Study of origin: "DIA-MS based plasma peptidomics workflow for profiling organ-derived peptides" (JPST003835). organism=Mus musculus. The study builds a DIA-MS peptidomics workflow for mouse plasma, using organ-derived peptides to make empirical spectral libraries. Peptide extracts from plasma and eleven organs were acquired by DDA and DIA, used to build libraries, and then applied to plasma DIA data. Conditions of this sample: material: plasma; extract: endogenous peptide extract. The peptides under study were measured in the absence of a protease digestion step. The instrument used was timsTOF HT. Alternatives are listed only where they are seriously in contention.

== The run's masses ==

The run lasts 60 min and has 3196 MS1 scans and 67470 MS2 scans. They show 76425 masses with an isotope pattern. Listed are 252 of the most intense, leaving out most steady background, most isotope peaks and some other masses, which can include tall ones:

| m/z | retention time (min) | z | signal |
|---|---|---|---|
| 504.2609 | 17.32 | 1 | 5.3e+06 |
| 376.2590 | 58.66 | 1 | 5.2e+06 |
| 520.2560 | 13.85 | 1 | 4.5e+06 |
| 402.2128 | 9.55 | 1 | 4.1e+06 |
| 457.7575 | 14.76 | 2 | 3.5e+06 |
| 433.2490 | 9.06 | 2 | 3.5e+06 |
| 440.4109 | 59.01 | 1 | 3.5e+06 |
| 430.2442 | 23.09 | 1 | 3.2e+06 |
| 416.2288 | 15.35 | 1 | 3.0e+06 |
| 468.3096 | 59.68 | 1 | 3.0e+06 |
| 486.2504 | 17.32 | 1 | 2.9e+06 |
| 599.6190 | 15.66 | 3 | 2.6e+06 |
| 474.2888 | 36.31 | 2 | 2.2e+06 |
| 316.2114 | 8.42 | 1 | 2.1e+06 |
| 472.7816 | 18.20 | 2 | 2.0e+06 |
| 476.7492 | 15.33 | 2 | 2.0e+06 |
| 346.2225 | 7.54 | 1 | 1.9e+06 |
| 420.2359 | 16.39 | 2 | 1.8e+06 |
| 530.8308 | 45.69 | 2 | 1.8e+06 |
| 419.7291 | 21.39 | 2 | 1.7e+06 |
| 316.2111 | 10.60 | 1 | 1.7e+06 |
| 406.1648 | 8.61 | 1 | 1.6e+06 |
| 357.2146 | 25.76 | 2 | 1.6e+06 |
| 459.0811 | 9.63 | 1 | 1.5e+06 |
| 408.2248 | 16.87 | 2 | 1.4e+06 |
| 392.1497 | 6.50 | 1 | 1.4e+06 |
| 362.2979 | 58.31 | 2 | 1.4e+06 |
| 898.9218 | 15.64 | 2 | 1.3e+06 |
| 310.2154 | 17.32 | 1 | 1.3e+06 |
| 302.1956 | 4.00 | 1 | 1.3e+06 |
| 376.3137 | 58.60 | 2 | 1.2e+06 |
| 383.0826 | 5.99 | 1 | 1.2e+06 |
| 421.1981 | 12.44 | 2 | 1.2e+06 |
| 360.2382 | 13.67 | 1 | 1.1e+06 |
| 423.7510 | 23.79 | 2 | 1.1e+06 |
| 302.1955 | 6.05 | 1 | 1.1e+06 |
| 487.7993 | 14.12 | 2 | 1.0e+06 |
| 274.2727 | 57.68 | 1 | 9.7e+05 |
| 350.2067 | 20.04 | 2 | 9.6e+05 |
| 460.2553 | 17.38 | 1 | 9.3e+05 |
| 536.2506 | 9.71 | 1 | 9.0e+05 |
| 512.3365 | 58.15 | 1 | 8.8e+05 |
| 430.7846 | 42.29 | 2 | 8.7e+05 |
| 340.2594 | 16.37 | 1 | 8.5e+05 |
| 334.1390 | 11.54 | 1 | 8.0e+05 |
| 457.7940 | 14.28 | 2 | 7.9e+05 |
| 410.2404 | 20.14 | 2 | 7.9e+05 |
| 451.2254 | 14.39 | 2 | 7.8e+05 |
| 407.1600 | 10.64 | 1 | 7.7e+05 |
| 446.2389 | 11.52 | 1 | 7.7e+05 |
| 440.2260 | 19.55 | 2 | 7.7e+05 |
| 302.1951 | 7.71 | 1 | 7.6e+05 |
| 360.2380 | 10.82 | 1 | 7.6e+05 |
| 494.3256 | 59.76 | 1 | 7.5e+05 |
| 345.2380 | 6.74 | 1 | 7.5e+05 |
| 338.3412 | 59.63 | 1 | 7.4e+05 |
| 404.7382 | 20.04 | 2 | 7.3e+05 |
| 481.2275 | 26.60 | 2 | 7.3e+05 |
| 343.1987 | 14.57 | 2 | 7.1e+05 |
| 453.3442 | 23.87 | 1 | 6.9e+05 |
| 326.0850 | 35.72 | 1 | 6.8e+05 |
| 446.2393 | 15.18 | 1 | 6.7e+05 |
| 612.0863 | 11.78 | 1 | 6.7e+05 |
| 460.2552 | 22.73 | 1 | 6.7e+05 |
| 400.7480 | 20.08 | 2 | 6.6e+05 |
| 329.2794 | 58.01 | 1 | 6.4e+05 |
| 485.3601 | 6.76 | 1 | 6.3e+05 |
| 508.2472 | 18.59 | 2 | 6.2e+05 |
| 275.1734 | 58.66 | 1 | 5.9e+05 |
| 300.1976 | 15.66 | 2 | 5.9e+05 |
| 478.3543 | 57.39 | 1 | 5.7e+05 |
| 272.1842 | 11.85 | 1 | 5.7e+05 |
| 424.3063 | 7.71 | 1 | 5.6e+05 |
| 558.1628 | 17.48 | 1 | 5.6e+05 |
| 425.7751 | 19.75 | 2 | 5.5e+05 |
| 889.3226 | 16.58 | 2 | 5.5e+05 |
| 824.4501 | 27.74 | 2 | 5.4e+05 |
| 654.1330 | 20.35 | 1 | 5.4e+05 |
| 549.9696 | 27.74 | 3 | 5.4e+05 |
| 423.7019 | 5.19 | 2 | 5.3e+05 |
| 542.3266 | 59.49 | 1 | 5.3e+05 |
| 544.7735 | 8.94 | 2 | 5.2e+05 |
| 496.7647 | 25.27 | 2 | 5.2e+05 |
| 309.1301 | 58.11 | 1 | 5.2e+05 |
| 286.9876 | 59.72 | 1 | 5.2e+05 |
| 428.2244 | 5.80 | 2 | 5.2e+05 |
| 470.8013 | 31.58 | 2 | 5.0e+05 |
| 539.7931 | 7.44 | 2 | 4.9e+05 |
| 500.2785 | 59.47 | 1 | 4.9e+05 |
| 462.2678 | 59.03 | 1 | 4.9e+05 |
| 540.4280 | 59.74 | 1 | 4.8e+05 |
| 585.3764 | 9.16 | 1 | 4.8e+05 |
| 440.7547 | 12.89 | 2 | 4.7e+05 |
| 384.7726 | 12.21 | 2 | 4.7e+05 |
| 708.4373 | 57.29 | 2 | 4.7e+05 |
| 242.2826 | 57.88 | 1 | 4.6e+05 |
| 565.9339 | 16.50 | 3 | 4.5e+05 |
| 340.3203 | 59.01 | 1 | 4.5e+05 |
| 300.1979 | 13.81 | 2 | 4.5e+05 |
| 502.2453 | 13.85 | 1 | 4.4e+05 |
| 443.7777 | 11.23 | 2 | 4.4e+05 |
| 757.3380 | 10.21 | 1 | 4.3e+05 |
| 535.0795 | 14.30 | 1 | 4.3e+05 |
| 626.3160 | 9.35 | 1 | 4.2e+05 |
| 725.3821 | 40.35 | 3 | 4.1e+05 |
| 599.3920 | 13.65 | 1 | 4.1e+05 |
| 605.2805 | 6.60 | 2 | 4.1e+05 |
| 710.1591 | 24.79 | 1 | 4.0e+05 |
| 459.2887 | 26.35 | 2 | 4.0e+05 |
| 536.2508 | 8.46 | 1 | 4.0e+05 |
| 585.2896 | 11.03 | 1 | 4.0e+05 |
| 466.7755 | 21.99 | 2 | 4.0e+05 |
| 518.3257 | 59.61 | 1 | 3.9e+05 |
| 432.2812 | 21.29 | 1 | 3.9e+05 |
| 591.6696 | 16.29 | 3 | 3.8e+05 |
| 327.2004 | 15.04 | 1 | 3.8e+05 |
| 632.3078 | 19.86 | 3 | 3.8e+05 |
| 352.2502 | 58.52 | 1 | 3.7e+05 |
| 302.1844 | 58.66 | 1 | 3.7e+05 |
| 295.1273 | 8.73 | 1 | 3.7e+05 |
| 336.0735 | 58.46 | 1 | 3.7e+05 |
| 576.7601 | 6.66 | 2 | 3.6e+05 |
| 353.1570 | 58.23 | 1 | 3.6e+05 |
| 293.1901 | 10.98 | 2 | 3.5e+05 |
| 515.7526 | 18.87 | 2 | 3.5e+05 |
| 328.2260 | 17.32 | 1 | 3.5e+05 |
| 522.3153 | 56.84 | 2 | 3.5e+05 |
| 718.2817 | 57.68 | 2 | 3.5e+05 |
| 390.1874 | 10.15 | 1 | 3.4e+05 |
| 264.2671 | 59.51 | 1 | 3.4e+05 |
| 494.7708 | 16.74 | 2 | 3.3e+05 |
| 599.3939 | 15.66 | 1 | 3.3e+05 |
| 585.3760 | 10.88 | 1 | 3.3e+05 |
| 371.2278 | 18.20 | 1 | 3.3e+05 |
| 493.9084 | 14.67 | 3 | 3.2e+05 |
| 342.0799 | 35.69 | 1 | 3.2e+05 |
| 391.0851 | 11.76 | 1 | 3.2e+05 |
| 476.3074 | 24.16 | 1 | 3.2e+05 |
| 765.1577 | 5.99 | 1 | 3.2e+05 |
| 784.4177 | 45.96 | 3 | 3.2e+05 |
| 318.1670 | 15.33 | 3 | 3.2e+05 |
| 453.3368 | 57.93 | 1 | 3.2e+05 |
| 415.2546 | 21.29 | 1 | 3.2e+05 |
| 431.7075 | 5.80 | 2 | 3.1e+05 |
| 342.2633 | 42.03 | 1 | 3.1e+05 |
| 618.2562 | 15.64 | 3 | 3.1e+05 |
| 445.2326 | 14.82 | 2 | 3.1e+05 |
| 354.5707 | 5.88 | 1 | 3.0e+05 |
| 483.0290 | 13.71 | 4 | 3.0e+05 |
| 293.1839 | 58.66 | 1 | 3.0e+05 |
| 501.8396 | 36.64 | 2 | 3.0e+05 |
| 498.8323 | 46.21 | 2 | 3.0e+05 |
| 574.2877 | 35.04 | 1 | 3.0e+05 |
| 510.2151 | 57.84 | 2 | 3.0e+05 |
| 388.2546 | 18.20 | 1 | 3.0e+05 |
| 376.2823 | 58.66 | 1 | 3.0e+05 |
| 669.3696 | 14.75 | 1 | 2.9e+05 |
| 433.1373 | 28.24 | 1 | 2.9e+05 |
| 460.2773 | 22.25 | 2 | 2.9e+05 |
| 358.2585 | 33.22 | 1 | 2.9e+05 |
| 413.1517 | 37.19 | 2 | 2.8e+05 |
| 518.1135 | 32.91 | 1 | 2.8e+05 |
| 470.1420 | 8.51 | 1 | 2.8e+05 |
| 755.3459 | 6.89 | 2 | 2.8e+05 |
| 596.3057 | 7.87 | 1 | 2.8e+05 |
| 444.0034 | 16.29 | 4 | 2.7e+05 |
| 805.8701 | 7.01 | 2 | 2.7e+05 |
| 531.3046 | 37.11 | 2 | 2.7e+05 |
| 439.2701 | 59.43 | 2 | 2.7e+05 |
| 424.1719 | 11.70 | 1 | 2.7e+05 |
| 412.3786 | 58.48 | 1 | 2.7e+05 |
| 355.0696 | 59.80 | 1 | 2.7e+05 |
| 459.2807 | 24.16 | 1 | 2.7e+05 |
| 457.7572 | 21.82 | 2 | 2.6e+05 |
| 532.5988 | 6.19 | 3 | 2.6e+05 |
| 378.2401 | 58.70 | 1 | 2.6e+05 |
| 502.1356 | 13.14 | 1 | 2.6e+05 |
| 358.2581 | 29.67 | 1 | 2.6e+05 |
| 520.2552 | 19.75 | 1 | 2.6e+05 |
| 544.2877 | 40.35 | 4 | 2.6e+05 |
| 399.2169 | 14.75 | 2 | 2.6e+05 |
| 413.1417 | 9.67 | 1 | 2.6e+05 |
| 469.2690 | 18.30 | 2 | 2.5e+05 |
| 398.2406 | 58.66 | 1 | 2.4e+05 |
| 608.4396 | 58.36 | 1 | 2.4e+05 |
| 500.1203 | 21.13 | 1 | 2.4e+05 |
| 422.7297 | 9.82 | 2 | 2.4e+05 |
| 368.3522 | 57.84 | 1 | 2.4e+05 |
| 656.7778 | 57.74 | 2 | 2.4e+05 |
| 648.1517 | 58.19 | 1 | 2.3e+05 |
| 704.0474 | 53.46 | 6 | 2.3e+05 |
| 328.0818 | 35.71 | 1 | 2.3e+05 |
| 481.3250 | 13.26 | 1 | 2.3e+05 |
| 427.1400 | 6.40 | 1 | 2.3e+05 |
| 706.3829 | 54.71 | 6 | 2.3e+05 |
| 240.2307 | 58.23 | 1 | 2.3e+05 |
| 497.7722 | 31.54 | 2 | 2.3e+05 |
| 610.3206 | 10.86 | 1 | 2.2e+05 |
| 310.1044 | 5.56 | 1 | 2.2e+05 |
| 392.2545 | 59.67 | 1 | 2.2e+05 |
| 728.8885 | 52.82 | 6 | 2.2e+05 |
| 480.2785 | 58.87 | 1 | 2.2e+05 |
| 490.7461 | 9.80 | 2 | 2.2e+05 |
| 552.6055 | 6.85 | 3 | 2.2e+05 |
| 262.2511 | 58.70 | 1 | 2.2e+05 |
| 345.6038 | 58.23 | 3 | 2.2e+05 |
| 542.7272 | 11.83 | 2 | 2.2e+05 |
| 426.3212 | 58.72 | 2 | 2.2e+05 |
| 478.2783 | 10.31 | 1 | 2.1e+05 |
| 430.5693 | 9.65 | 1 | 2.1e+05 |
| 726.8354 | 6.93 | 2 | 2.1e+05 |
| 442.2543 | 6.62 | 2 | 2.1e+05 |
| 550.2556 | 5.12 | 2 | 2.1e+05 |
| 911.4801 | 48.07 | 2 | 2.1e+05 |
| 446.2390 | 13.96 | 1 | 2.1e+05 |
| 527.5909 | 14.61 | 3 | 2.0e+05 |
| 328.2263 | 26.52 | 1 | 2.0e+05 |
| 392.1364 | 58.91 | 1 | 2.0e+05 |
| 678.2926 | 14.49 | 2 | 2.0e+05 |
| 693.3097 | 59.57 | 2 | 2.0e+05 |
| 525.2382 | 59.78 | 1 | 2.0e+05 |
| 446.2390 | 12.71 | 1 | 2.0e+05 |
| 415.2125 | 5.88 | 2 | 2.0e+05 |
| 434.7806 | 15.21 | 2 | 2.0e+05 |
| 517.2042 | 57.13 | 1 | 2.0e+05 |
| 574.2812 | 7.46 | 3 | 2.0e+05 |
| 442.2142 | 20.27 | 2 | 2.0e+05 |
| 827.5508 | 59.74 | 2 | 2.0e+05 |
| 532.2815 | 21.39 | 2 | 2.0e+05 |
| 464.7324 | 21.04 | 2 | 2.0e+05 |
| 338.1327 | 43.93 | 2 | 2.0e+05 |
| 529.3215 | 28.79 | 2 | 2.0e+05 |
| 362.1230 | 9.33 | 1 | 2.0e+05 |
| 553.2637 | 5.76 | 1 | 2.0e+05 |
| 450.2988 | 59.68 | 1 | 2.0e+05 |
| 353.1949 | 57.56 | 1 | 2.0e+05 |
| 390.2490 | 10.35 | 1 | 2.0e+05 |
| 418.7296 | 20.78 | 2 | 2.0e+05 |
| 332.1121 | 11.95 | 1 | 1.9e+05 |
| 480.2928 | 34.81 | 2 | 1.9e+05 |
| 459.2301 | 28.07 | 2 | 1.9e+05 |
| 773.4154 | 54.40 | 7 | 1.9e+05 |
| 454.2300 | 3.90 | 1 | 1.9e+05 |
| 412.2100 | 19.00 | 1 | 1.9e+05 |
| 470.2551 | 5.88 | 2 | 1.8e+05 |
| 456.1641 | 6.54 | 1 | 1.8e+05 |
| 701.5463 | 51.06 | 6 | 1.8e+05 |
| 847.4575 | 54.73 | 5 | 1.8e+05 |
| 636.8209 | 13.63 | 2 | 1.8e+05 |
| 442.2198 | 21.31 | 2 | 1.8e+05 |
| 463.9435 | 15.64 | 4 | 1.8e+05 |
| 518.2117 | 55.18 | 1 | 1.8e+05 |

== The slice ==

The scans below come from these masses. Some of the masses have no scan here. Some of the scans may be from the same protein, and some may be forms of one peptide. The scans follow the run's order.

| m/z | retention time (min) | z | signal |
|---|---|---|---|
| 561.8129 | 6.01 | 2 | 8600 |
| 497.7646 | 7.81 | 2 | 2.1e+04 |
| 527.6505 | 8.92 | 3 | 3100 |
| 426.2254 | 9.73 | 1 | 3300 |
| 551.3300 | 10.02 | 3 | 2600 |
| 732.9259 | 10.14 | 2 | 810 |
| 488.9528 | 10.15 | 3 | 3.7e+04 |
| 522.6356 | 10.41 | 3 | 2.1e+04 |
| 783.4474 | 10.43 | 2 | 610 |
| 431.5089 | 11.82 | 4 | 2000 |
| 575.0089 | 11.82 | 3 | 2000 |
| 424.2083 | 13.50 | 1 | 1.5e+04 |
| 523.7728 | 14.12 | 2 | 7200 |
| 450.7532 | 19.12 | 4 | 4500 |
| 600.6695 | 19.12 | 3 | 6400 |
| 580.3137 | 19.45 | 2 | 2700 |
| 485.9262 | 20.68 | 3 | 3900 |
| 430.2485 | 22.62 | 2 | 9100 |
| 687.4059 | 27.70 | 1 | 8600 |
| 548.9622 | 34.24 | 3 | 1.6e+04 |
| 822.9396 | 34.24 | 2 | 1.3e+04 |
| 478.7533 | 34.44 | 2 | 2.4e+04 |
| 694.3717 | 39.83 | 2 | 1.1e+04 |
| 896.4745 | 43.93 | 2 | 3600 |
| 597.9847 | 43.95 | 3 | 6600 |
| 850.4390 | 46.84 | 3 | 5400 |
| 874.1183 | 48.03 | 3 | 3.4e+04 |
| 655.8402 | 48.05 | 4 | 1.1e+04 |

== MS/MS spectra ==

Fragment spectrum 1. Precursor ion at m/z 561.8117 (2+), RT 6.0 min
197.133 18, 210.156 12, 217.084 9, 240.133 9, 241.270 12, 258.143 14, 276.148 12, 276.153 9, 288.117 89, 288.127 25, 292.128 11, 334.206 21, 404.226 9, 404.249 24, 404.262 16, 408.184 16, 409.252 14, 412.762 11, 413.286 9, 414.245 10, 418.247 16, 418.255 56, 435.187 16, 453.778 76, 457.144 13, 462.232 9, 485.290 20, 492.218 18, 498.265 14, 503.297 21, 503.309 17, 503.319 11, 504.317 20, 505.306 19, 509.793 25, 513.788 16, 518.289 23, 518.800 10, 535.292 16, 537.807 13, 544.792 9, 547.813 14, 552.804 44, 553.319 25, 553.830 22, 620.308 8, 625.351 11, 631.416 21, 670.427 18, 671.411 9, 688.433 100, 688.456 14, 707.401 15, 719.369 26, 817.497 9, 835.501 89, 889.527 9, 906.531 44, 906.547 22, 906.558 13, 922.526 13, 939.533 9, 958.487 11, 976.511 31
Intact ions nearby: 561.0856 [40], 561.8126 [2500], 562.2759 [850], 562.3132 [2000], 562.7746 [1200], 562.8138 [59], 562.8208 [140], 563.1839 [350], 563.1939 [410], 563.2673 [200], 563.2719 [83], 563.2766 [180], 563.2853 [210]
Fragment annotation: y2 (276.153) | y3 (404.249) | y4 (503.319) | y5 (631.416) | y6 (688.433) | y7 (835.501) | y7++ (418.255) | y8 (906.547) | y8++ (453.778) | y9++ (518.289) | b2 (217.084) | b3 (288.117) | b4 (435.187) | b5 (492.218) | b6 (620.308) | b7 (719.369) | b9 (976.511) | y2-H2O (258.143) | y6-H2O (670.427) | y6-NH3 (671.411) | y7-H2O (817.497) | y7-H2O++ (409.252) | y8-NH3 (889.527) | b9-H2O (958.487) | prec-H2O++ (552.804) | int(AFGK) (404.226) | int(GKVK) (413.286)
Likeliest peptide: SEAFGKVKEK - 99%
Protein: Apolipoprotein C-I (Apoc1, P34928)

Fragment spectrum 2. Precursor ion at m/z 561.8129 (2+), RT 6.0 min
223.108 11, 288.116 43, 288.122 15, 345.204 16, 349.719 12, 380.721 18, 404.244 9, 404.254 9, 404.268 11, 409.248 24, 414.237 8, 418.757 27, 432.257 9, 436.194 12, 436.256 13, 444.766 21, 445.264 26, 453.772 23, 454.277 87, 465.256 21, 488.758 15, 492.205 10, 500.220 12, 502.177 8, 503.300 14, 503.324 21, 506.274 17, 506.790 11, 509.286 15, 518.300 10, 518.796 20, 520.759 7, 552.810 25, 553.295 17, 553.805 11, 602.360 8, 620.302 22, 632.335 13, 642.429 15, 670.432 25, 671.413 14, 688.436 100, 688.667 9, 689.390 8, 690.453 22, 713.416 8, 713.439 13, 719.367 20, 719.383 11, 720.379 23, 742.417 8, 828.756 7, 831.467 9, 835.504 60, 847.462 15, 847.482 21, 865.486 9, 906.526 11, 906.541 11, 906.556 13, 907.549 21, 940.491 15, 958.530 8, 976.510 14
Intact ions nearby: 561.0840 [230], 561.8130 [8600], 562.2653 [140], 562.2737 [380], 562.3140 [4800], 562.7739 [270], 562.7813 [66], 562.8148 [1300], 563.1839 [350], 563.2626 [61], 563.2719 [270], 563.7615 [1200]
The same precursor as scan 1 and at about the same time. Recurring here: that scan's b9, y3, y4, y6, y7, y8, y8++ and y9++.
Fragment annotation: y3 (404.254) | y4 (503.324) | y6 (688.436) | y7 (835.504) | y8 (906.541) | y8++ (453.772) | y9++ (518.300) | b3 (288.116) | b5 (492.205) | b6 (620.302) | b7 (719.367) | b8 (847.462) | b9 (976.510) | b9++ (488.758) | y6-H2O (670.432) | y6-NH3 (671.413) | y7-H2O++ (409.248) | y8-H2O++ (444.766) | y8-NH3++ (445.264) | y9-H2O++ (509.286) | prec-H2O++ (552.810) | prec-NH3++ (553.295) | int(FGKV) (432.257)
Likeliest peptide: SEAFGKVKEK - 99%
Protein: Apolipoprotein C-I (Apoc1, P34928)

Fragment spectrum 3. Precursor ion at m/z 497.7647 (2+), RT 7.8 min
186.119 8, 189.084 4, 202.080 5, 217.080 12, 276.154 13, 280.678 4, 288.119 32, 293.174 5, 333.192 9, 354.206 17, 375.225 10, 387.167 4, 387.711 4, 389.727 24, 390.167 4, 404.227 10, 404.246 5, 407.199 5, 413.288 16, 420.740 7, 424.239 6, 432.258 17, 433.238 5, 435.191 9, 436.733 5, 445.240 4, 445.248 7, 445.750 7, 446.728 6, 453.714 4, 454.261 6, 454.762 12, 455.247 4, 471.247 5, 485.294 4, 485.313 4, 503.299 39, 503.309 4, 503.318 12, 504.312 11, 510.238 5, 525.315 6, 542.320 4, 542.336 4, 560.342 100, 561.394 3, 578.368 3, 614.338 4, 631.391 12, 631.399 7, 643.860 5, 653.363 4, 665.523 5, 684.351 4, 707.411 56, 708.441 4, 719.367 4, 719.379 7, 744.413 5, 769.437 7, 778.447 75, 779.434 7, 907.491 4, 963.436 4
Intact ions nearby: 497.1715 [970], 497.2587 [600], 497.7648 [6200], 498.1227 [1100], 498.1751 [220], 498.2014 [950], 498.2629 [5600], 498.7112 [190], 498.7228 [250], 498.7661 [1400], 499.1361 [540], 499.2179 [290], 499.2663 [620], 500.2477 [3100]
Relative to scan 1, this peptide measures about 128.09 Da lighter. Shared peaks include that scan's b2, b3, b4 and b7. Moved by the same mass: scan 1's y3 to 276.154 (y2 here), y4 to 375.225 (y3 here), y5 to 503.318 (y4 here), y6 to 560.342 (y5 here), y7 to 707.411 (y6 here).
Fragment annotation: y2 (276.154) | y3 (375.225) | y4 (503.318) | y5 (560.342) | y5++ (280.678) | y6 (707.411) | y6++ (354.206) | y7 (778.447) | y7++ (389.727) | y8 (907.491) | b2 (217.080) | b3 (288.119) | b4 (435.191) | b7 (719.367) | b8++ (424.239) | y4-H2O (485.313) | y5-H2O (542.336) | y8-H2O++ (445.240) | a2 (189.084) | int(FGK) (333.192) | int(AFGK) (404.227) | int(GKVK) (413.288)
Likeliest peptide: SEAFGKVKE - 99%
Protein: Apolipoprotein C-I (Apoc1, P34928)

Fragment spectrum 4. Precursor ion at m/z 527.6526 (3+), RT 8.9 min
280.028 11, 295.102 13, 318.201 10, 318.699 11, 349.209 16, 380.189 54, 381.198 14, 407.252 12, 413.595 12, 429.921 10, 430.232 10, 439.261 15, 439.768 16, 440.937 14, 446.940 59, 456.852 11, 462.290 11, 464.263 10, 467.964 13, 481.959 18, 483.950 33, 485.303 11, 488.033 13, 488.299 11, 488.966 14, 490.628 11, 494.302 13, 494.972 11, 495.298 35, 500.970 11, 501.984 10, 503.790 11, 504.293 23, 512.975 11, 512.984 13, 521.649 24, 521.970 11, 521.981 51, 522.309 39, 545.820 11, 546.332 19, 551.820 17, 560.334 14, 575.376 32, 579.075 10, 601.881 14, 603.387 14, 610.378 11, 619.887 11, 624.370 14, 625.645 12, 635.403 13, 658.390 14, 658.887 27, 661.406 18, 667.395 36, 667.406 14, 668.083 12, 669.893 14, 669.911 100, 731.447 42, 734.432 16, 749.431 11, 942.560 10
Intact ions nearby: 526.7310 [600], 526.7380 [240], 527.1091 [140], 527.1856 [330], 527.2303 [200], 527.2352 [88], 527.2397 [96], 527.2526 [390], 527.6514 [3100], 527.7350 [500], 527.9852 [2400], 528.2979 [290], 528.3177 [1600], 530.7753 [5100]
Fragment annotation: y3 (349.209) | y4 (462.290) | y5 (575.376) | y11++ (669.911) | y11+++ (446.940) | y12++ (734.432) | b3 (380.189) | b6 (749.431) | b7++ (439.261) | b8++ (503.790) | b9++ (560.334) | b11++ (667.395) | b12++ (731.447) | y8-H2O (942.560) | y11-NH3++ (661.406) | b9-NH3++ (551.820) | b11-H2O++ (658.390) | b11-NH3++ (658.887) | prec-H2O+++ (521.649) | prec-NH3+++ (521.970)
Likeliest peptide: IEHIKQKEILTKT - 99%
Protein: Apolipoprotein C-I (Apoc1, P34928)

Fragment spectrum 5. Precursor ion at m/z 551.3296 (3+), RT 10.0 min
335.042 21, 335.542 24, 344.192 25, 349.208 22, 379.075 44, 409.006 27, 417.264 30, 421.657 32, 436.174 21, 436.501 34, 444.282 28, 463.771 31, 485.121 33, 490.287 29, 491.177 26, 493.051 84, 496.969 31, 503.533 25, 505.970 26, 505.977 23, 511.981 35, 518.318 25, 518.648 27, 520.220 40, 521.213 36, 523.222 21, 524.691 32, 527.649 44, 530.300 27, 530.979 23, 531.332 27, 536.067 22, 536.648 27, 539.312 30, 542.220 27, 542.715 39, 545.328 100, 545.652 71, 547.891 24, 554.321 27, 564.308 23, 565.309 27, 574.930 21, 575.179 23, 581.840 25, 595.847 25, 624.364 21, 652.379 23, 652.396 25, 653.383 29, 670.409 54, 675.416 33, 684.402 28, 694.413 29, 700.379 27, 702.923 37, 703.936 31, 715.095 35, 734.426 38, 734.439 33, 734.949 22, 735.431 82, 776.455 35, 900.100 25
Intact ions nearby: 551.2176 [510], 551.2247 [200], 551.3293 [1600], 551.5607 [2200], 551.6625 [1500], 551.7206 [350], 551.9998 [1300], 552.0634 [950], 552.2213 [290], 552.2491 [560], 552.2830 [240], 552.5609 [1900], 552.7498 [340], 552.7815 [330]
Compared with scan 4, this peptide measures about 71.03 Da heavier. Shared peaks include scan 4's y3 and y12++. Shifted by that mass, divided by the ion's charge: scan 4's b8++ to 539.312 (b9++ here), b9++ to 595.847 (b10++ here), b11++ to 702.923 (b12++ here).
Fragment annotation: y3 (349.208) | y12++ (734.426) | y13+++ (527.649) | b5 (564.308) | b9++ (539.312) | b10++ (595.847) | b11++ (652.396) | b12++ (702.923) | y4-H2O (444.282) | b9-H2O++ (530.300) | b12-NH3++ (694.413) | prec-H2O+++ (545.328) | prec-NH3+++ (545.652)
Likeliest peptide: AIEHIKQKEILTKT - 90%
Protein: Apolipoprotein C-I (Apoc1, P34928)

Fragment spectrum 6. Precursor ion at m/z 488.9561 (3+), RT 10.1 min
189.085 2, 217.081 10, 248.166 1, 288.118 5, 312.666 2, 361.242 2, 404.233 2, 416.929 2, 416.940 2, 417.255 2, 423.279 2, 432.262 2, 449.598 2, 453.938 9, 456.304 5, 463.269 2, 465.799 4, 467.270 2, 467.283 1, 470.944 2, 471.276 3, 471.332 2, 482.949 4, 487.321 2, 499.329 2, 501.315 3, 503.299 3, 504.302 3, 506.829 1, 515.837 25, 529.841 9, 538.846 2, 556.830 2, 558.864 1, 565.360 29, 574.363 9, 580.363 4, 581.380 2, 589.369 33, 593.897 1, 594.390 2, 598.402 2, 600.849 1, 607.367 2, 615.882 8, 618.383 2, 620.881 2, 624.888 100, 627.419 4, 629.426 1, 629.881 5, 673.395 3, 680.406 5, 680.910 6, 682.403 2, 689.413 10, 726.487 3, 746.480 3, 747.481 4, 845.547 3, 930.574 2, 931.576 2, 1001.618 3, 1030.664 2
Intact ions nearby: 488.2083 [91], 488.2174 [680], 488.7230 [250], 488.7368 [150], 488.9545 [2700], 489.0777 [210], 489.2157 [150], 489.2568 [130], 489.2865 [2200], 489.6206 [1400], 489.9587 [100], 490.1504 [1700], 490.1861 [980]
Compared with scan 2, the neutral mass is about 342.24 Da heavier. The peaks in common include that scan's b3. Moved by the same mass, divided by the ion's charge: that scan's y3 to 746.480 (y6 here), y4 to 845.547 (y7 here), y6 to 1030.664 (y9 here), y8++ to 624.888 (y11++ here), y9++ to 689.413 (y12++ here).
Fragment annotation: y3 (361.242) | y5 (618.383) | y6 (746.480) | y7 (845.547) | y7++ (423.279) | y8++ (487.321) | y9 (1030.664) | y9++ (515.837) | y10++ (589.369) | y11++ (624.888) | y11+++ (416.929) | y12++ (689.413) | b2 (217.081) | b3 (288.118) | b12++ (673.395) | y4-H2O (471.332) | y9-H2O++ (506.829) | y10-H2O++ (580.363) | y11-H2O++ (615.882) | y12-H2O++ (680.406) | a2 (189.085) | prec-H2O+++ (482.949) | int(FGKV) (432.262) | y12-H2O++ isotope (680.910)
Likeliest peptide: SEAFGKVKEKLKT - 99%
Protein: Apolipoprotein C-I (Apoc1, P34928)

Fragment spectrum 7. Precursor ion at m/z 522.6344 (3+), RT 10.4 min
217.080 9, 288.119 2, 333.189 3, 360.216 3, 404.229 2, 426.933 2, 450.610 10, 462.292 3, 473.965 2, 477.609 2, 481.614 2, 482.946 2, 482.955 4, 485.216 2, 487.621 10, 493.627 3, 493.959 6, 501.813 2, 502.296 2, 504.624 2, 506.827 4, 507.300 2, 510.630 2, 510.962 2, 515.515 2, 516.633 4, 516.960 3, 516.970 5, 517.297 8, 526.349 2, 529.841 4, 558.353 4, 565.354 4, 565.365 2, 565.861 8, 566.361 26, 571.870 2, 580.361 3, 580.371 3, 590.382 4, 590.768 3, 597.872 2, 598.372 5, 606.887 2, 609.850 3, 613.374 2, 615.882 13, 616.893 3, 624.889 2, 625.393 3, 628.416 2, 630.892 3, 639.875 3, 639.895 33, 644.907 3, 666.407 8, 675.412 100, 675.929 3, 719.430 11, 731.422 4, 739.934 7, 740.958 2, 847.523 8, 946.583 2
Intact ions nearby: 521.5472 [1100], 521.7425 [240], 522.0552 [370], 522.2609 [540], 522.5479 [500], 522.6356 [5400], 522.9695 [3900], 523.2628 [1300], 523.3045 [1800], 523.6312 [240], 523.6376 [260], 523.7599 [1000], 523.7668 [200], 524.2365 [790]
Relative to scan 6, the neutral mass is about 101.03 Da heavier. The peaks in common include that scan's b2 and b3. Moved by the same mass, divided by the ion's charge: that scan's y5 to 719.430 (y6 here), y6 to 847.523 (y7 here), y7 to 946.583 (y8 here), y9++ to 566.361 (y10++ here), y10++ to 639.895 (y11++ here).
Fragment annotation: y4 (462.292) | y5 (590.382) | y6 (719.430) | y6++ (360.216) | y7 (847.523) | y8 (946.583) | y10++ (566.361) | y11++ (639.895) | y11+++ (426.933) | y12++ (675.412) | y12+++ (450.610) | y13++ (739.934) | y13+++ (493.627) | b2 (217.080) | b3 (288.119) | y11-H2O++ (630.892) | y12-H2O++ (666.407) | y13-NH3++ (731.422) | prec-H2O+++ (516.633) | prec-NH3+++ (516.960) | int(AFGK) (404.229) | y13+++ isotope (493.959) | prec-H2O+++ isotope (516.970)
Likeliest peptide: SEAFGKVKEKLKTT - 99%
Protein: Apolipoprotein C-I (Apoc1, P34928)

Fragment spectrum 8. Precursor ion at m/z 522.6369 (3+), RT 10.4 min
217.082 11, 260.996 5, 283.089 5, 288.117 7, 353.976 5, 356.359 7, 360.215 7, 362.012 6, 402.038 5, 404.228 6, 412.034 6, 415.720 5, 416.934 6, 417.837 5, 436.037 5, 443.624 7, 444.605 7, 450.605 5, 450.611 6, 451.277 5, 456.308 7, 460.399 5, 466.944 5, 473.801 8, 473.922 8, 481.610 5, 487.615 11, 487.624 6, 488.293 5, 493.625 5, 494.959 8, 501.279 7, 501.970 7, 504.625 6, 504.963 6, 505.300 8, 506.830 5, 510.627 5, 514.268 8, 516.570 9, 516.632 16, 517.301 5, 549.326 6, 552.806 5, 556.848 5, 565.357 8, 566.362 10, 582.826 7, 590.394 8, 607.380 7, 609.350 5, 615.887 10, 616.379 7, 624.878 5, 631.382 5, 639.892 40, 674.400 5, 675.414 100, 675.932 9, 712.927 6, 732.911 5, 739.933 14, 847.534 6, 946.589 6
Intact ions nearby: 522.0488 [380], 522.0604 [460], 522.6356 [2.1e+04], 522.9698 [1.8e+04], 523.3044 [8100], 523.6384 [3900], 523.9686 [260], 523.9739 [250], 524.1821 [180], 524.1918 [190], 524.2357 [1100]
The same precursor as scan 7 and at about the same time. Shared peaks include that scan's y7, y8, y10++, y11++, y12++, y12+++, y13++ and y13+++.
Fragment annotation: y5 (590.394) | y6++ (360.215) | y7 (847.534) | y8 (946.589) | y8++ (473.801) | y10++ (566.362) | y11++ (639.892) | y12++ (675.414) | y12+++ (450.611) | y13++ (739.933) | y13+++ (493.625) | b2 (217.082) | b3 (288.117) | b10++ (552.806) | b11++ (609.350) | y11-NH3++ (631.382) | b8-NH3++ (415.720) | prec-H2O+++ (516.632) | int(AFGK) (404.228)
Likeliest peptide: SEAFGKVKEKLKTT - 99%
Protein: Apolipoprotein C-I (Apoc1, P34928)

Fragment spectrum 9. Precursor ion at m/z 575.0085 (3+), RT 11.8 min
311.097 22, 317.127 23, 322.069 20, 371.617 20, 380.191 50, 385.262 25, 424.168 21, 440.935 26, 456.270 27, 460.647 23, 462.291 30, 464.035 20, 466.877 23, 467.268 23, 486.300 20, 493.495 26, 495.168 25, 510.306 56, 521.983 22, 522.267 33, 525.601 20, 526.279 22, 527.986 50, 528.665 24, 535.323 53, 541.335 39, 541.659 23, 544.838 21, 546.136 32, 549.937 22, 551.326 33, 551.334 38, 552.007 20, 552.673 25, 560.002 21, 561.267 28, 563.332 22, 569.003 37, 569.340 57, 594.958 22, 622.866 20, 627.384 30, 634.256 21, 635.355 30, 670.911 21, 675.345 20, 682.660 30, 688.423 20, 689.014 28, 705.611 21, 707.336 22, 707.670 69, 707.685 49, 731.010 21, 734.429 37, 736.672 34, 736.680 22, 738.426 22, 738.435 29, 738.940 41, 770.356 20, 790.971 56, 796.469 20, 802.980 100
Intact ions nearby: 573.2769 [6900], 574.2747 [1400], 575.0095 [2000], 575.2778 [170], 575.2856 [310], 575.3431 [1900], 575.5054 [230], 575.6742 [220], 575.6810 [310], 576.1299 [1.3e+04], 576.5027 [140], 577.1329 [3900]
Relative to scan 5, the neutral mass is about 71.04 Da heavier. Shared peaks include that scan's y12++. Shifted by that mass, divided by the ion's charge: that scan's b5 to 635.355 (b6 here), b12++ to 738.435 (b13++ here), y13+++ to 551.334 (y14+++ here).
Fragment annotation: y4 (462.291) | y9++ (544.838) | y12++ (734.429) | y13++ (790.971) | y14+++ (551.334) | b5 (522.267) | b6 (635.355) | b9++ (510.306) | b13++ (738.435) | prec-H2O+++ (569.003) | prec-NH3+++ (569.340) | b13++ isotope (738.940)
Likeliest peptide: AAIEHIKQKEILTKT - 99%
Protein: Apolipoprotein C-I (Apoc1, P34928)

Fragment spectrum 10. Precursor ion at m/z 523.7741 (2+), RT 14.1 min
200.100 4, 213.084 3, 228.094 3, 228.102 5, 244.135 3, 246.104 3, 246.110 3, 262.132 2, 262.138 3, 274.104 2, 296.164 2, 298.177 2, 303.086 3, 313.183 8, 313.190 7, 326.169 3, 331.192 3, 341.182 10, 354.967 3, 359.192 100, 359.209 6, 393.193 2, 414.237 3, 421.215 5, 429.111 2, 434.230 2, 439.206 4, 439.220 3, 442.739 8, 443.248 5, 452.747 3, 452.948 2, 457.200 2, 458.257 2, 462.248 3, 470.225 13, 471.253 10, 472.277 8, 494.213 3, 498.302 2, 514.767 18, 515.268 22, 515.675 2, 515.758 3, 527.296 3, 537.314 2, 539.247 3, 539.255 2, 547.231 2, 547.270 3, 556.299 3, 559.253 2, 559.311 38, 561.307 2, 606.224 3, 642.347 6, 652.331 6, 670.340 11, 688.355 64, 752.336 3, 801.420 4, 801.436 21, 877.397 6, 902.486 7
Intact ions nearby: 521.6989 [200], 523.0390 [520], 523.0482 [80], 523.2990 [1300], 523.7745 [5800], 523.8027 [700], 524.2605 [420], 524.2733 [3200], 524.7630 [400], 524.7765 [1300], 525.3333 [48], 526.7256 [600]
Fragment annotation: y2 (262.138) | y4 (472.277) | y5 (559.311) | y7 (801.436) | y8 (902.486) | b3 (246.110) | b4 (359.192) | b7 (688.355) | y8-H2O++ (442.739) | y9-H2O++ (471.253) | b3-H2O (228.094) | b4-H2O (341.182) | b5-H2O (470.225) | b7-H2O (670.340) | prec-H2O++ (514.767) | prec-NH3++ (515.268) | int(SIP) (298.177) | int(LESI) (443.248)
Likeliest peptide: SGTLESIPDK - 99%
Protein: Apolipoprotein C-I (Apoc1, P34928)

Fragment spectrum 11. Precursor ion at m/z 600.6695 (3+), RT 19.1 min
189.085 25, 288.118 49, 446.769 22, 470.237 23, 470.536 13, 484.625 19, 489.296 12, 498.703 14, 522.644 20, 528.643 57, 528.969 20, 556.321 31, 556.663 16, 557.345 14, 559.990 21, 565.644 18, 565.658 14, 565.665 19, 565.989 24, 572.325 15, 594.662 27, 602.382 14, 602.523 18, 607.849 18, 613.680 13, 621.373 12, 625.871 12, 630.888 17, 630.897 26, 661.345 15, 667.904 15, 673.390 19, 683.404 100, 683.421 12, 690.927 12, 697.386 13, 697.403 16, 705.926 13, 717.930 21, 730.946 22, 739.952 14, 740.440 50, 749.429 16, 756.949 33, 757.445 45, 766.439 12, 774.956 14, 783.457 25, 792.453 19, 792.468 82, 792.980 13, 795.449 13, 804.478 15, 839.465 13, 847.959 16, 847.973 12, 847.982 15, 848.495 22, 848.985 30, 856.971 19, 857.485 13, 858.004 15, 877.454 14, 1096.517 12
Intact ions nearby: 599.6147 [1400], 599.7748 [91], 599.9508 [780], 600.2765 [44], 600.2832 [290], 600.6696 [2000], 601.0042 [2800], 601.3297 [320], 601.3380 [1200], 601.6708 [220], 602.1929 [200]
Relative to scan 8, this peptide measures about 234.10 Da heavier. Shared peaks include scan 8's b3. Shifted by that mass, divided by the ion's charge: scan 8's y10++ to 683.404 (y12++ here), y11++ to 756.949 (y13++ here), y12++ to 792.468 (y14++ here), y12+++ to 528.643 (y14+++ here), y13++ to 856.971 (y15++ here).
Fragment annotation: y12++ (683.404) | y13++ (756.949) | y14++ (792.468) | y14+++ (528.643) | y15++ (856.971) | b3 (288.118) | b12++ (673.390) | b15++ (847.973) | y14-H2O++ (783.457) | b15-NH3++ (839.465) | a2 (189.085) | prec-H2O+++ (594.662) | y13++ isotope (757.445)
Likeliest peptide: SEAFGKVKEKLKTTFS - 90%
Protein: Apolipoprotein C-I (Apoc1, P34928)

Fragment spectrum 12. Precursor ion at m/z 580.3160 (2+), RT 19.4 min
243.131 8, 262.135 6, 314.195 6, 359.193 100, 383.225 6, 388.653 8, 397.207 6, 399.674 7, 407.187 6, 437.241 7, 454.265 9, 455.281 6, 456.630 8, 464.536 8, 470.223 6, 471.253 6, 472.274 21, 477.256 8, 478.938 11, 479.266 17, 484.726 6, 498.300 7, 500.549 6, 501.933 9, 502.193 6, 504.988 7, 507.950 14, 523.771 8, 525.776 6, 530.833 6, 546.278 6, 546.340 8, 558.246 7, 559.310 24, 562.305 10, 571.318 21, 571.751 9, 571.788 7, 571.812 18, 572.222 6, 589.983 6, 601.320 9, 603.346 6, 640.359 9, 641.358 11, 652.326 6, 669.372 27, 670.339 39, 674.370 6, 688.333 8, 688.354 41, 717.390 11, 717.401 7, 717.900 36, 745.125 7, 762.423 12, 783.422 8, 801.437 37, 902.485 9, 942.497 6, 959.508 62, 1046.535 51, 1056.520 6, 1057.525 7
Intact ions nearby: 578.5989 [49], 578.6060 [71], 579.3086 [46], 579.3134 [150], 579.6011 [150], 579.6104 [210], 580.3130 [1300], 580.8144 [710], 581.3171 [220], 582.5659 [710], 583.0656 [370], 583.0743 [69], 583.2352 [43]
Relative to scan 10, this peptide measures about 113.08 Da heavier. The peaks in common include scan 10's y2, y5 and y8. Shifted by that mass: that scan's b3 to 359.193 (b4 here), b4 to 472.274 (b5 here), b7 to 801.437 (b8 here).
Fragment annotation: y2 (262.135) | y5 (559.310) | y8 (902.485) | y9 (959.508) | y10 (1046.535) | y10++ (523.771) | b4 (359.193) | b5 (472.274) | b6 (601.320) | b7 (688.354) | b8 (801.437) | y9-H2O++ (471.253) | b5-H2O (454.265) | b7-H2O (670.339) | b8-H2O (783.422) | prec-H2O++ (571.318)
Likeliest peptide: LSGTLESIPDK - 99%
Protein: Apolipoprotein C-I (Apoc1, P34928)

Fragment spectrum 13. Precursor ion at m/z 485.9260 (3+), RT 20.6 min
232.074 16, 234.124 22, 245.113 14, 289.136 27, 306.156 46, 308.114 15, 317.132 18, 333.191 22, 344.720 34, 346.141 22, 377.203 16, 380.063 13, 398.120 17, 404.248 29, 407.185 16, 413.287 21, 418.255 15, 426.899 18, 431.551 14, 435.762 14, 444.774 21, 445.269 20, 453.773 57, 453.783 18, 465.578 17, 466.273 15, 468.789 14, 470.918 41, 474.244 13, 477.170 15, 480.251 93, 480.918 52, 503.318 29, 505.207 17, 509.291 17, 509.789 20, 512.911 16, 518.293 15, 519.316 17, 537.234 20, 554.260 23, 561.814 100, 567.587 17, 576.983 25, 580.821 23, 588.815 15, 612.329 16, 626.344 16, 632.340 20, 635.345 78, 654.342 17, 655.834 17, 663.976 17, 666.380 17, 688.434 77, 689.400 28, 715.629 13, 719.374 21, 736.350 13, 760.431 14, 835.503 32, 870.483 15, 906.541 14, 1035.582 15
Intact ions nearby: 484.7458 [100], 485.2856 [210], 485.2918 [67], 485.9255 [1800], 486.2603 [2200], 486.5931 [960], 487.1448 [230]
Compared with scan 2, this peptide measures about 333.14 Da heavier. The peaks in common include scan 2's y3, y4, y6, y7, y8, y8++ and y9++.
Fragment annotation: y3 (404.248) | y4 (503.318) | y6 (688.434) | y6++ (344.720) | y7 (835.503) | y7++ (418.255) | y8 (906.541) | y8++ (453.773) | y9 (1035.582) | y9++ (518.293) | y10++ (561.814) | y11++ (635.345) | y9-H2O++ (509.291) | y11-H2O++ (626.344) | a2 (306.156) | prec-NH3+++ (480.251) | int(FGK) (333.191) | int(GKVK) (413.287) | y9-H2O++ isotope (509.789)
Likeliest peptide: WFSEAFGKVKEK - 99%
Protein: Apolipoprotein C-I (Apoc1, P34928)

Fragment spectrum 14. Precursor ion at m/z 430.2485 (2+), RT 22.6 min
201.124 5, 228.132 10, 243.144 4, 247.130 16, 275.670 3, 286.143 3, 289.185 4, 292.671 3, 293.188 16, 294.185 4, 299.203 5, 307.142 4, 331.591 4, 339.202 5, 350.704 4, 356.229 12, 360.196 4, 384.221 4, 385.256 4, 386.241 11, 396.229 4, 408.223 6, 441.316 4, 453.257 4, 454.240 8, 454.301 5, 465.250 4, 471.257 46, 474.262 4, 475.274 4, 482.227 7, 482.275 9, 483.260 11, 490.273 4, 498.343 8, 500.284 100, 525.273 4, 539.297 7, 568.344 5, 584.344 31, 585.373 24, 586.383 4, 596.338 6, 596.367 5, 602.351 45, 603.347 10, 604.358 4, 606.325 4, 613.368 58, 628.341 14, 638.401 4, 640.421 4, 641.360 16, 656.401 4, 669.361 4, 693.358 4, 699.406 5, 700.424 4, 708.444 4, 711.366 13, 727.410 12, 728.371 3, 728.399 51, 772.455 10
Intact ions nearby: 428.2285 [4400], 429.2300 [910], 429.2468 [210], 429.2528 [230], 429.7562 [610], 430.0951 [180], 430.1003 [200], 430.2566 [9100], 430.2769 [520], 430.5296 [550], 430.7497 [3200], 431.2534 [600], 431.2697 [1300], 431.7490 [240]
Fragment annotation: y2 (247.130) | y4 (474.262) | y5 (602.351) | y7 (772.455) | b4 (386.241) | b5 (500.284) | b6 (613.368) | b7 (728.399) | y5-H2O (584.344) | y5-H2O++ (292.671) | b5-H2O (482.275) | b5-NH3 (483.260) | b6-NH3 (596.338) | b7-NH3 (711.366) | a6 (585.373) | int(KN) (243.144) | int(IKN) (356.229) | int(KNLD) (471.257)
Likeliest peptide: SGIKNLDL - 99%
Protein: Protein PALS1 (Pals1, Q9JLB2)

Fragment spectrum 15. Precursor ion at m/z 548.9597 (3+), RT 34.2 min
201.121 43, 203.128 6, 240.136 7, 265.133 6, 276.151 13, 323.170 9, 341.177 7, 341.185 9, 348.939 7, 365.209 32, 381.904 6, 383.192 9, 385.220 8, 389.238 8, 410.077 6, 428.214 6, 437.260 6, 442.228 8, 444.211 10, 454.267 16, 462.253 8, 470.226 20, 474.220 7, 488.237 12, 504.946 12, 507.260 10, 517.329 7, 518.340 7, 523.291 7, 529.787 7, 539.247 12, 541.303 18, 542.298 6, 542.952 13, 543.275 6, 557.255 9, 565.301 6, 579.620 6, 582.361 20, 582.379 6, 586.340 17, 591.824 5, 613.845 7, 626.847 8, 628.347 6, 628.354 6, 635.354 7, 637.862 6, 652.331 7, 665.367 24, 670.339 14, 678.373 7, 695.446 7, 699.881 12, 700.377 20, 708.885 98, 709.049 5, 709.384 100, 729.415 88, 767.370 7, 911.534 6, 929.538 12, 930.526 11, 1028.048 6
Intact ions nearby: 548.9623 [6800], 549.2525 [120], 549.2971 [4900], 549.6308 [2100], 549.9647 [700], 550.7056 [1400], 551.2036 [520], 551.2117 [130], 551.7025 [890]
Fragment annotation: y2 (276.151) | y3 (389.238) | y4 (517.329) | y6 (729.415) | y6++ (365.209) | y8 (929.538) | y9++ (529.787) | y10++ (586.340) | y12++ (665.367) | y13++ (708.885) | b5 (474.220) | y8-H2O (911.534) | y11-NH3++ (628.347) | y13-H2O++ (699.881) | y13-NH3++ (700.377) | a2 (201.121) | prec-H2O+++ (542.952) | int(PDK) (341.185) | int(IPDK) (454.267) | int(PDKLK) (582.361) | y13++ isotope (709.384)
Likeliest peptide: DLSGTLESIPDKLKE - 99%
Protein: Apolipoprotein C-I (Apoc1, P34928)

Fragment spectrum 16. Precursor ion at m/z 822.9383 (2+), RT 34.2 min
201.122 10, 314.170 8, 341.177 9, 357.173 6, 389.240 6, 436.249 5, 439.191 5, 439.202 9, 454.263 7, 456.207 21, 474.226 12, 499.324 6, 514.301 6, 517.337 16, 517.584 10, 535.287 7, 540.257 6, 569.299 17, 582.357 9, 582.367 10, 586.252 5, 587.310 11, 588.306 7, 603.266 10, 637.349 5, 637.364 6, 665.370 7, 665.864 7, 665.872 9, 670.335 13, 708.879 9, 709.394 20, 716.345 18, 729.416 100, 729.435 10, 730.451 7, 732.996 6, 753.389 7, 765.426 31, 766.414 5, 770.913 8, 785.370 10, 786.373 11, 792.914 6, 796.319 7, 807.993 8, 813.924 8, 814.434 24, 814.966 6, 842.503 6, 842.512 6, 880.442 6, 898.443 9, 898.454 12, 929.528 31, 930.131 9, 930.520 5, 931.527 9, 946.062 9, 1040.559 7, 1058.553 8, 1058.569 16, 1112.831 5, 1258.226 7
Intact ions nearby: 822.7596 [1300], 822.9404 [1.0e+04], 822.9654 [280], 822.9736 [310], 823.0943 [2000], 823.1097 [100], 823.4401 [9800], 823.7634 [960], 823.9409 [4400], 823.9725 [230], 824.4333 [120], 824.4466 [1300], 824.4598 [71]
The same neutral mass as scan 15, in a different charge state and at about the same time. The peaks in common include scan 15's b5, y3, y4, y6, y8, y12++ and y13++.
Fragment annotation: y3 (389.240) | y4 (517.337) | y6 (729.416) | y7 (842.503) | y8 (929.528) | y9 (1058.569) | y12++ (665.370) | y13++ (708.879) | y14++ (765.426) | b5 (474.226) | b6 (587.310) | b7 (716.345) | y4-H2O (499.324) | y9-H2O (1040.559) | b5-H2O (456.207) | b6-H2O (569.299) | b8-H2O (785.370) | b9-H2O (898.454) | a2 (201.122) | prec-H2O++ (813.924) | prec-NH3++ (814.434) | y12++ isotope (665.872)
Likeliest peptide: DLSGTLESIPDKLKE - 99%
Protein: Apolipoprotein C-I (Apoc1, P34928)

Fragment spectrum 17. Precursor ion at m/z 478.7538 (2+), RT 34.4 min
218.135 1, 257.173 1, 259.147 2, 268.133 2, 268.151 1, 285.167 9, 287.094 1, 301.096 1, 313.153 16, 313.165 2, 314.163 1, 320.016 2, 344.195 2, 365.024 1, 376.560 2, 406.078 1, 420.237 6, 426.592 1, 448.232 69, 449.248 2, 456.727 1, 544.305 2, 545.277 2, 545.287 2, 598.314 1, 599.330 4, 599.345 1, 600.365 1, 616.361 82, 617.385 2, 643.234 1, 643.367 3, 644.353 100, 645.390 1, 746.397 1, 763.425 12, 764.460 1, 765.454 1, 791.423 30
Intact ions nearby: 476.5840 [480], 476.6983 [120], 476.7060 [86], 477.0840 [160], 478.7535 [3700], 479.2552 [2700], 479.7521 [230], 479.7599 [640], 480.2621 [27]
Fragment annotation: y2 (313.153) | b3 (285.167) | b4 (448.232) | b5 (545.287) | b6 (644.353) | b7 (791.423) | b6-NH3++ (314.163) | a3 (257.173) | a4 (420.237) | a6 (616.361) | a7 (763.425) | int(PVF) (344.195)
Likeliest peptide: RGAYPVFF - 98%
Protein: Cytochrome P450 2F2 (Cyp2f2, P33267)

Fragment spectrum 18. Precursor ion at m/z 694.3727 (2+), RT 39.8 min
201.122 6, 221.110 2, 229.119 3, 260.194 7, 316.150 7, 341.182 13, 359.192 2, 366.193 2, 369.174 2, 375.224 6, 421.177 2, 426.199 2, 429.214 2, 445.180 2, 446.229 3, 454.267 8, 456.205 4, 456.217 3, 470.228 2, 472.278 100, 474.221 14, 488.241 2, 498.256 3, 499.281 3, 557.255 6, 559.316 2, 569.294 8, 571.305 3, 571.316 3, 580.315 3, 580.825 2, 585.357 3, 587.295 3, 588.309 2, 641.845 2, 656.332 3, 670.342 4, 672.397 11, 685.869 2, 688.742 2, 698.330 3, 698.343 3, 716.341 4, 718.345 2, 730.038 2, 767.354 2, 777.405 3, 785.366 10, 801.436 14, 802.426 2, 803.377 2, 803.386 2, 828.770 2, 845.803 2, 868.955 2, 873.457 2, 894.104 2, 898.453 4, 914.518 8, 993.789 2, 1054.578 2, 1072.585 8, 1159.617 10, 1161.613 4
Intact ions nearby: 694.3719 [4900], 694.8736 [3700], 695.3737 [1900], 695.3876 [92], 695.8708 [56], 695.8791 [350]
Relative to scan 15, the neutral mass is about 257.13 Da lighter. Shared peaks include scan 15's b5. Moved by the same mass, divided by the ion's charge: scan 15's y6 to 472.278 (y4 here), y8 to 672.397 (y6 here), y13++ to 580.315 (y11++ here).
Fragment annotation: y2 (260.194) | y3 (375.224) | y4 (472.278) | y5 (585.357) | y6 (672.397) | y7 (801.436) | y8 (914.518) | y10 (1072.585) | y11 (1159.617) | y11++ (580.315) | b2 (229.119) | b3 (316.150) | b5 (474.221) | b6 (587.295) | b7 (716.341) | b8 (803.377) | y4-H2O (454.267) | y9-H2O++ (499.281) | y10-H2O (1054.578) | y11-H2O++ (571.305) | b5-H2O (456.205) | b6-H2O (569.294) | b7-H2O (698.330) | b8-H2O (785.366) | b9-H2O (898.453) | a2 (201.122) | prec-NH3++ (685.869) | int(PDK) (341.182) | int(LSGT) (359.192)
Likeliest peptide: DLSGTLESIPDKL - 99%
Protein: Apolipoprotein C-I (Apoc1, P34928)

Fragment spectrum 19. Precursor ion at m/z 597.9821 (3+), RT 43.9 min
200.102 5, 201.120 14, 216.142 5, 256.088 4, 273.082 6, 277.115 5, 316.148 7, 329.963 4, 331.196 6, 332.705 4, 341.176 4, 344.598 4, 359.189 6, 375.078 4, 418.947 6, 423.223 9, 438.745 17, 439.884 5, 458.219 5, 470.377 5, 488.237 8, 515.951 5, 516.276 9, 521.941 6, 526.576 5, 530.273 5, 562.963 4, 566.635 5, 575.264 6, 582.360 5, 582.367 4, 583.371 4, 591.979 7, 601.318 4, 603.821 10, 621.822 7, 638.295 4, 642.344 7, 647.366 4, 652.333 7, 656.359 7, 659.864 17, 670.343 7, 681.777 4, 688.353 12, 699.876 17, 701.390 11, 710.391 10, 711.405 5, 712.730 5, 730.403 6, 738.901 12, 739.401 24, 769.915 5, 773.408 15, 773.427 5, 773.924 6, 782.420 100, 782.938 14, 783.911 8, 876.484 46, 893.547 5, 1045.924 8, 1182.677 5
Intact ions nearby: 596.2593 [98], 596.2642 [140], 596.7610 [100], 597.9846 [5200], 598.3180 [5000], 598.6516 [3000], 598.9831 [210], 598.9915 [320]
Against scan 16, the neutral mass is about 147.06 Da heavier. Shifted by that mass, divided by the ion's charge: that scan's y6 to 876.484 (y7 here), y12++ to 738.901 (y13++ here), y13++ to 782.420 (y14++ here).
Fragment annotation: y3 (423.223) | y5++ (332.705) | y7 (876.484) | y7++ (438.745) | y11++ (659.864) | y12++ (710.391) | y13++ (738.901) | y14++ (782.420) | b3 (316.148) | y2-H2O (277.115) | y12-H2O++ (701.390) | y14-H2O++ (773.408) | prec-H2O+++ (591.979) | int(PDKLK) (582.360) | int(PDKLKE) (711.405)
Likeliest peptide: DLSGTLESIPDKLKEF - 90%
Protein: Apolipoprotein C-I (Apoc1, P34928)

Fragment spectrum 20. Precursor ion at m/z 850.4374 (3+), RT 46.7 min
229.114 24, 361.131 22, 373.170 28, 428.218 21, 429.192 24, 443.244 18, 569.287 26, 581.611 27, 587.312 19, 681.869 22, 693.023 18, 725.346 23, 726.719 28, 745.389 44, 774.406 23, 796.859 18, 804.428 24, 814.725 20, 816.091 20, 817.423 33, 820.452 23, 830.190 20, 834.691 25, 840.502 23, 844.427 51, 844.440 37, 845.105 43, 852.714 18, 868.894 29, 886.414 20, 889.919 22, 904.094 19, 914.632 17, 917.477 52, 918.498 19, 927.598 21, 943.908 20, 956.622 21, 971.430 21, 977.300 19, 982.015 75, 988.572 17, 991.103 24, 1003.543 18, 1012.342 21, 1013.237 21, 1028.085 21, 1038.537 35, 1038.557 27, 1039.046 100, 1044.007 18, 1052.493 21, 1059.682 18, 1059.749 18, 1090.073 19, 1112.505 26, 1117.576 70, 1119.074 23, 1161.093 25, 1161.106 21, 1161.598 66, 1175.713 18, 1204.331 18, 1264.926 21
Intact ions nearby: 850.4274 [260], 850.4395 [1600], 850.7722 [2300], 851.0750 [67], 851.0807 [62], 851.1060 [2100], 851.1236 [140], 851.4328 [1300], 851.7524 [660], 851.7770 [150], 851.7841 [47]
Relative to scan 19, the neutral mass is about 757.37 Da heavier. Shifted by that mass, divided by the ion's charge: that scan's y7++ to 817.423 (y14++ here), y11++ to 1038.537 (y18++ here), y13++ to 1117.576 (y20++ here), y14++ to 1161.093 (y21++ here).
Fragment annotation: y9 (1052.493) | y14++ (817.423) | y16++ (917.477) | y17++ (982.015) | y18++ (1038.537) | y20++ (1117.576) | y20+++ (745.389) | y21++ (1161.093) | b2 (229.114) | b4 (373.170) | b6 (587.312) | b6-H2O (569.287) | prec-H2O+++ (844.440) | y21++ isotope (1161.598)
Likeliest peptide: DLSGTLESIPDKLKEFGNTLEDK - 90%
Protein: Apolipoprotein C-I (Apoc1, P34928)

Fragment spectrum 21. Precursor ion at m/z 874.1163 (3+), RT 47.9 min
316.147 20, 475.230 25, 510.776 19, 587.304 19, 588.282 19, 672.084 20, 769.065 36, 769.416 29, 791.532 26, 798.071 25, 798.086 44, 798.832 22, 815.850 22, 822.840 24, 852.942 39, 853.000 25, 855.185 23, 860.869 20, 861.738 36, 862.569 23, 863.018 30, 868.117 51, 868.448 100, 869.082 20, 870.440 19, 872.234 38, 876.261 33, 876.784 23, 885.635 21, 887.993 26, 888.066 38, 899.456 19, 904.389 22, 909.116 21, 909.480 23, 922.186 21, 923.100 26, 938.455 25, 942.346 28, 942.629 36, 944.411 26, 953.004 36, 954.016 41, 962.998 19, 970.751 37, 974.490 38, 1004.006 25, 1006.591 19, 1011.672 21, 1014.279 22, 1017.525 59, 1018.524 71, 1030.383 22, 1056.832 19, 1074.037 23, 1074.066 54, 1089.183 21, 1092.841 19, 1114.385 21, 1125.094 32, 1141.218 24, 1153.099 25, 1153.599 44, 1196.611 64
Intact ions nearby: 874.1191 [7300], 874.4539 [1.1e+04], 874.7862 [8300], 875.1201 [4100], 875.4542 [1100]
Against scan 20, the neutral mass is about 71.04 Da heavier. Shared peaks include that scan's b6. Shifted by that mass, divided by the ion's charge: that scan's y14++ to 852.942 (y15++ here), y16++ to 953.004 (y17++ here), y17++ to 1017.525 (y18++ here), y18++ to 1074.066 (y19++ here), y20++ to 1153.099 (y21++ here).
Fragment annotation: y15++ (852.942) | y16++ (909.480) | y17++ (953.004) | y18++ (1017.525) | y19++ (1074.066) | y21++ (1153.099) | y21+++ (769.065) | y22++ (1196.611) | b3 (316.147) | b6 (587.304) | prec-H2O+++ (868.117) | prec-NH3+++ (868.448) | y21++ isotope (1153.599)
Likeliest peptide: DLSGTLESIPDKLKEFGNTLEDKA - 90%
Protein: Apolipoprotein C-I (Apoc1, P34928)

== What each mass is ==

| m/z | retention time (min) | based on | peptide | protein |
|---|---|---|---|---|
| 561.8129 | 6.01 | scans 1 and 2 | SEAFGKVKEK | Apoc1 |
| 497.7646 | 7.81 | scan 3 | SEAFGKVKE | Apoc1 |
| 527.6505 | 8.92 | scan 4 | IEHIKQKEILTKT | Apoc1 |
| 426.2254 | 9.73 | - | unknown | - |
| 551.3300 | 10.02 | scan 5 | AIEHIKQKEILTKT | Apoc1 |
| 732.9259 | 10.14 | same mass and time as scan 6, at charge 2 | SEAFGKVKEKLKT | Apoc1 |
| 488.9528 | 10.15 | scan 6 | SEAFGKVKEKLKT | Apoc1 |
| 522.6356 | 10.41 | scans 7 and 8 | SEAFGKVKEKLKTT | Apoc1 |
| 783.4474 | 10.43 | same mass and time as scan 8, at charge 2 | SEAFGKVKEKLKTT | Apoc1 |
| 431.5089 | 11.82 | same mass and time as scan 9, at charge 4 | AAIEHIKQKEILTKT | Apoc1 |
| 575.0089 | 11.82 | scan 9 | AAIEHIKQKEILTKT | Apoc1 |
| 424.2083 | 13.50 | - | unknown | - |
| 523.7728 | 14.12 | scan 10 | SGTLESIPDK | Apoc1 |
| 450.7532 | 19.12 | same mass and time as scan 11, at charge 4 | SEAFGKVKEKLKTTFS | Apoc1 |
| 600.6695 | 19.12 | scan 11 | SEAFGKVKEKLKTTFS | Apoc1 |
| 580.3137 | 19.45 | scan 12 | LSGTLESIPDK | Apoc1 |
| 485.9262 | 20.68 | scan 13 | WFSEAFGKVKEK | Apoc1 |
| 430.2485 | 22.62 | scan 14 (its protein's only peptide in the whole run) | SGIKNLDL | Pals1 (rests on one peptide) |
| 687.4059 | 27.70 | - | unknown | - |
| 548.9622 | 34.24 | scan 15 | DLSGTLESIPDKLKE | Apoc1 |
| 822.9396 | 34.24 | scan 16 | DLSGTLESIPDKLKE | Apoc1 |
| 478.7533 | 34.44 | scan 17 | RGAYPVFF | Cyp2f2 |
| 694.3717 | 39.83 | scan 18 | DLSGTLESIPDKL | Apoc1 |
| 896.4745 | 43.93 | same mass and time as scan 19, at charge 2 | DLSGTLESIPDKLKEF | Apoc1 |
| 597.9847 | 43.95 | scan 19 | DLSGTLESIPDKLKEF | Apoc1 |
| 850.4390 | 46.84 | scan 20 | DLSGTLESIPDKLKEFGNTLEDK | Apoc1 |
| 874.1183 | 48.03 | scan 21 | DLSGTLESIPDKLKEFGNTLEDKA | Apoc1 |
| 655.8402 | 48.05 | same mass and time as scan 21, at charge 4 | DLSGTLESIPDKLKEFGNTLEDKA | Apoc1 |

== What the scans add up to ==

- Scans 1, 2, 3, 4, 5, 6, 7, 8, 9, 10, 11, 12, 13, 15, 16, 18, 19, 20 and 21: 16 peptides of Apolipoprotein C-I (Apoc1, P34928). These scans cover residues 29-52, 54-68 and 71-88 of its 88 residues.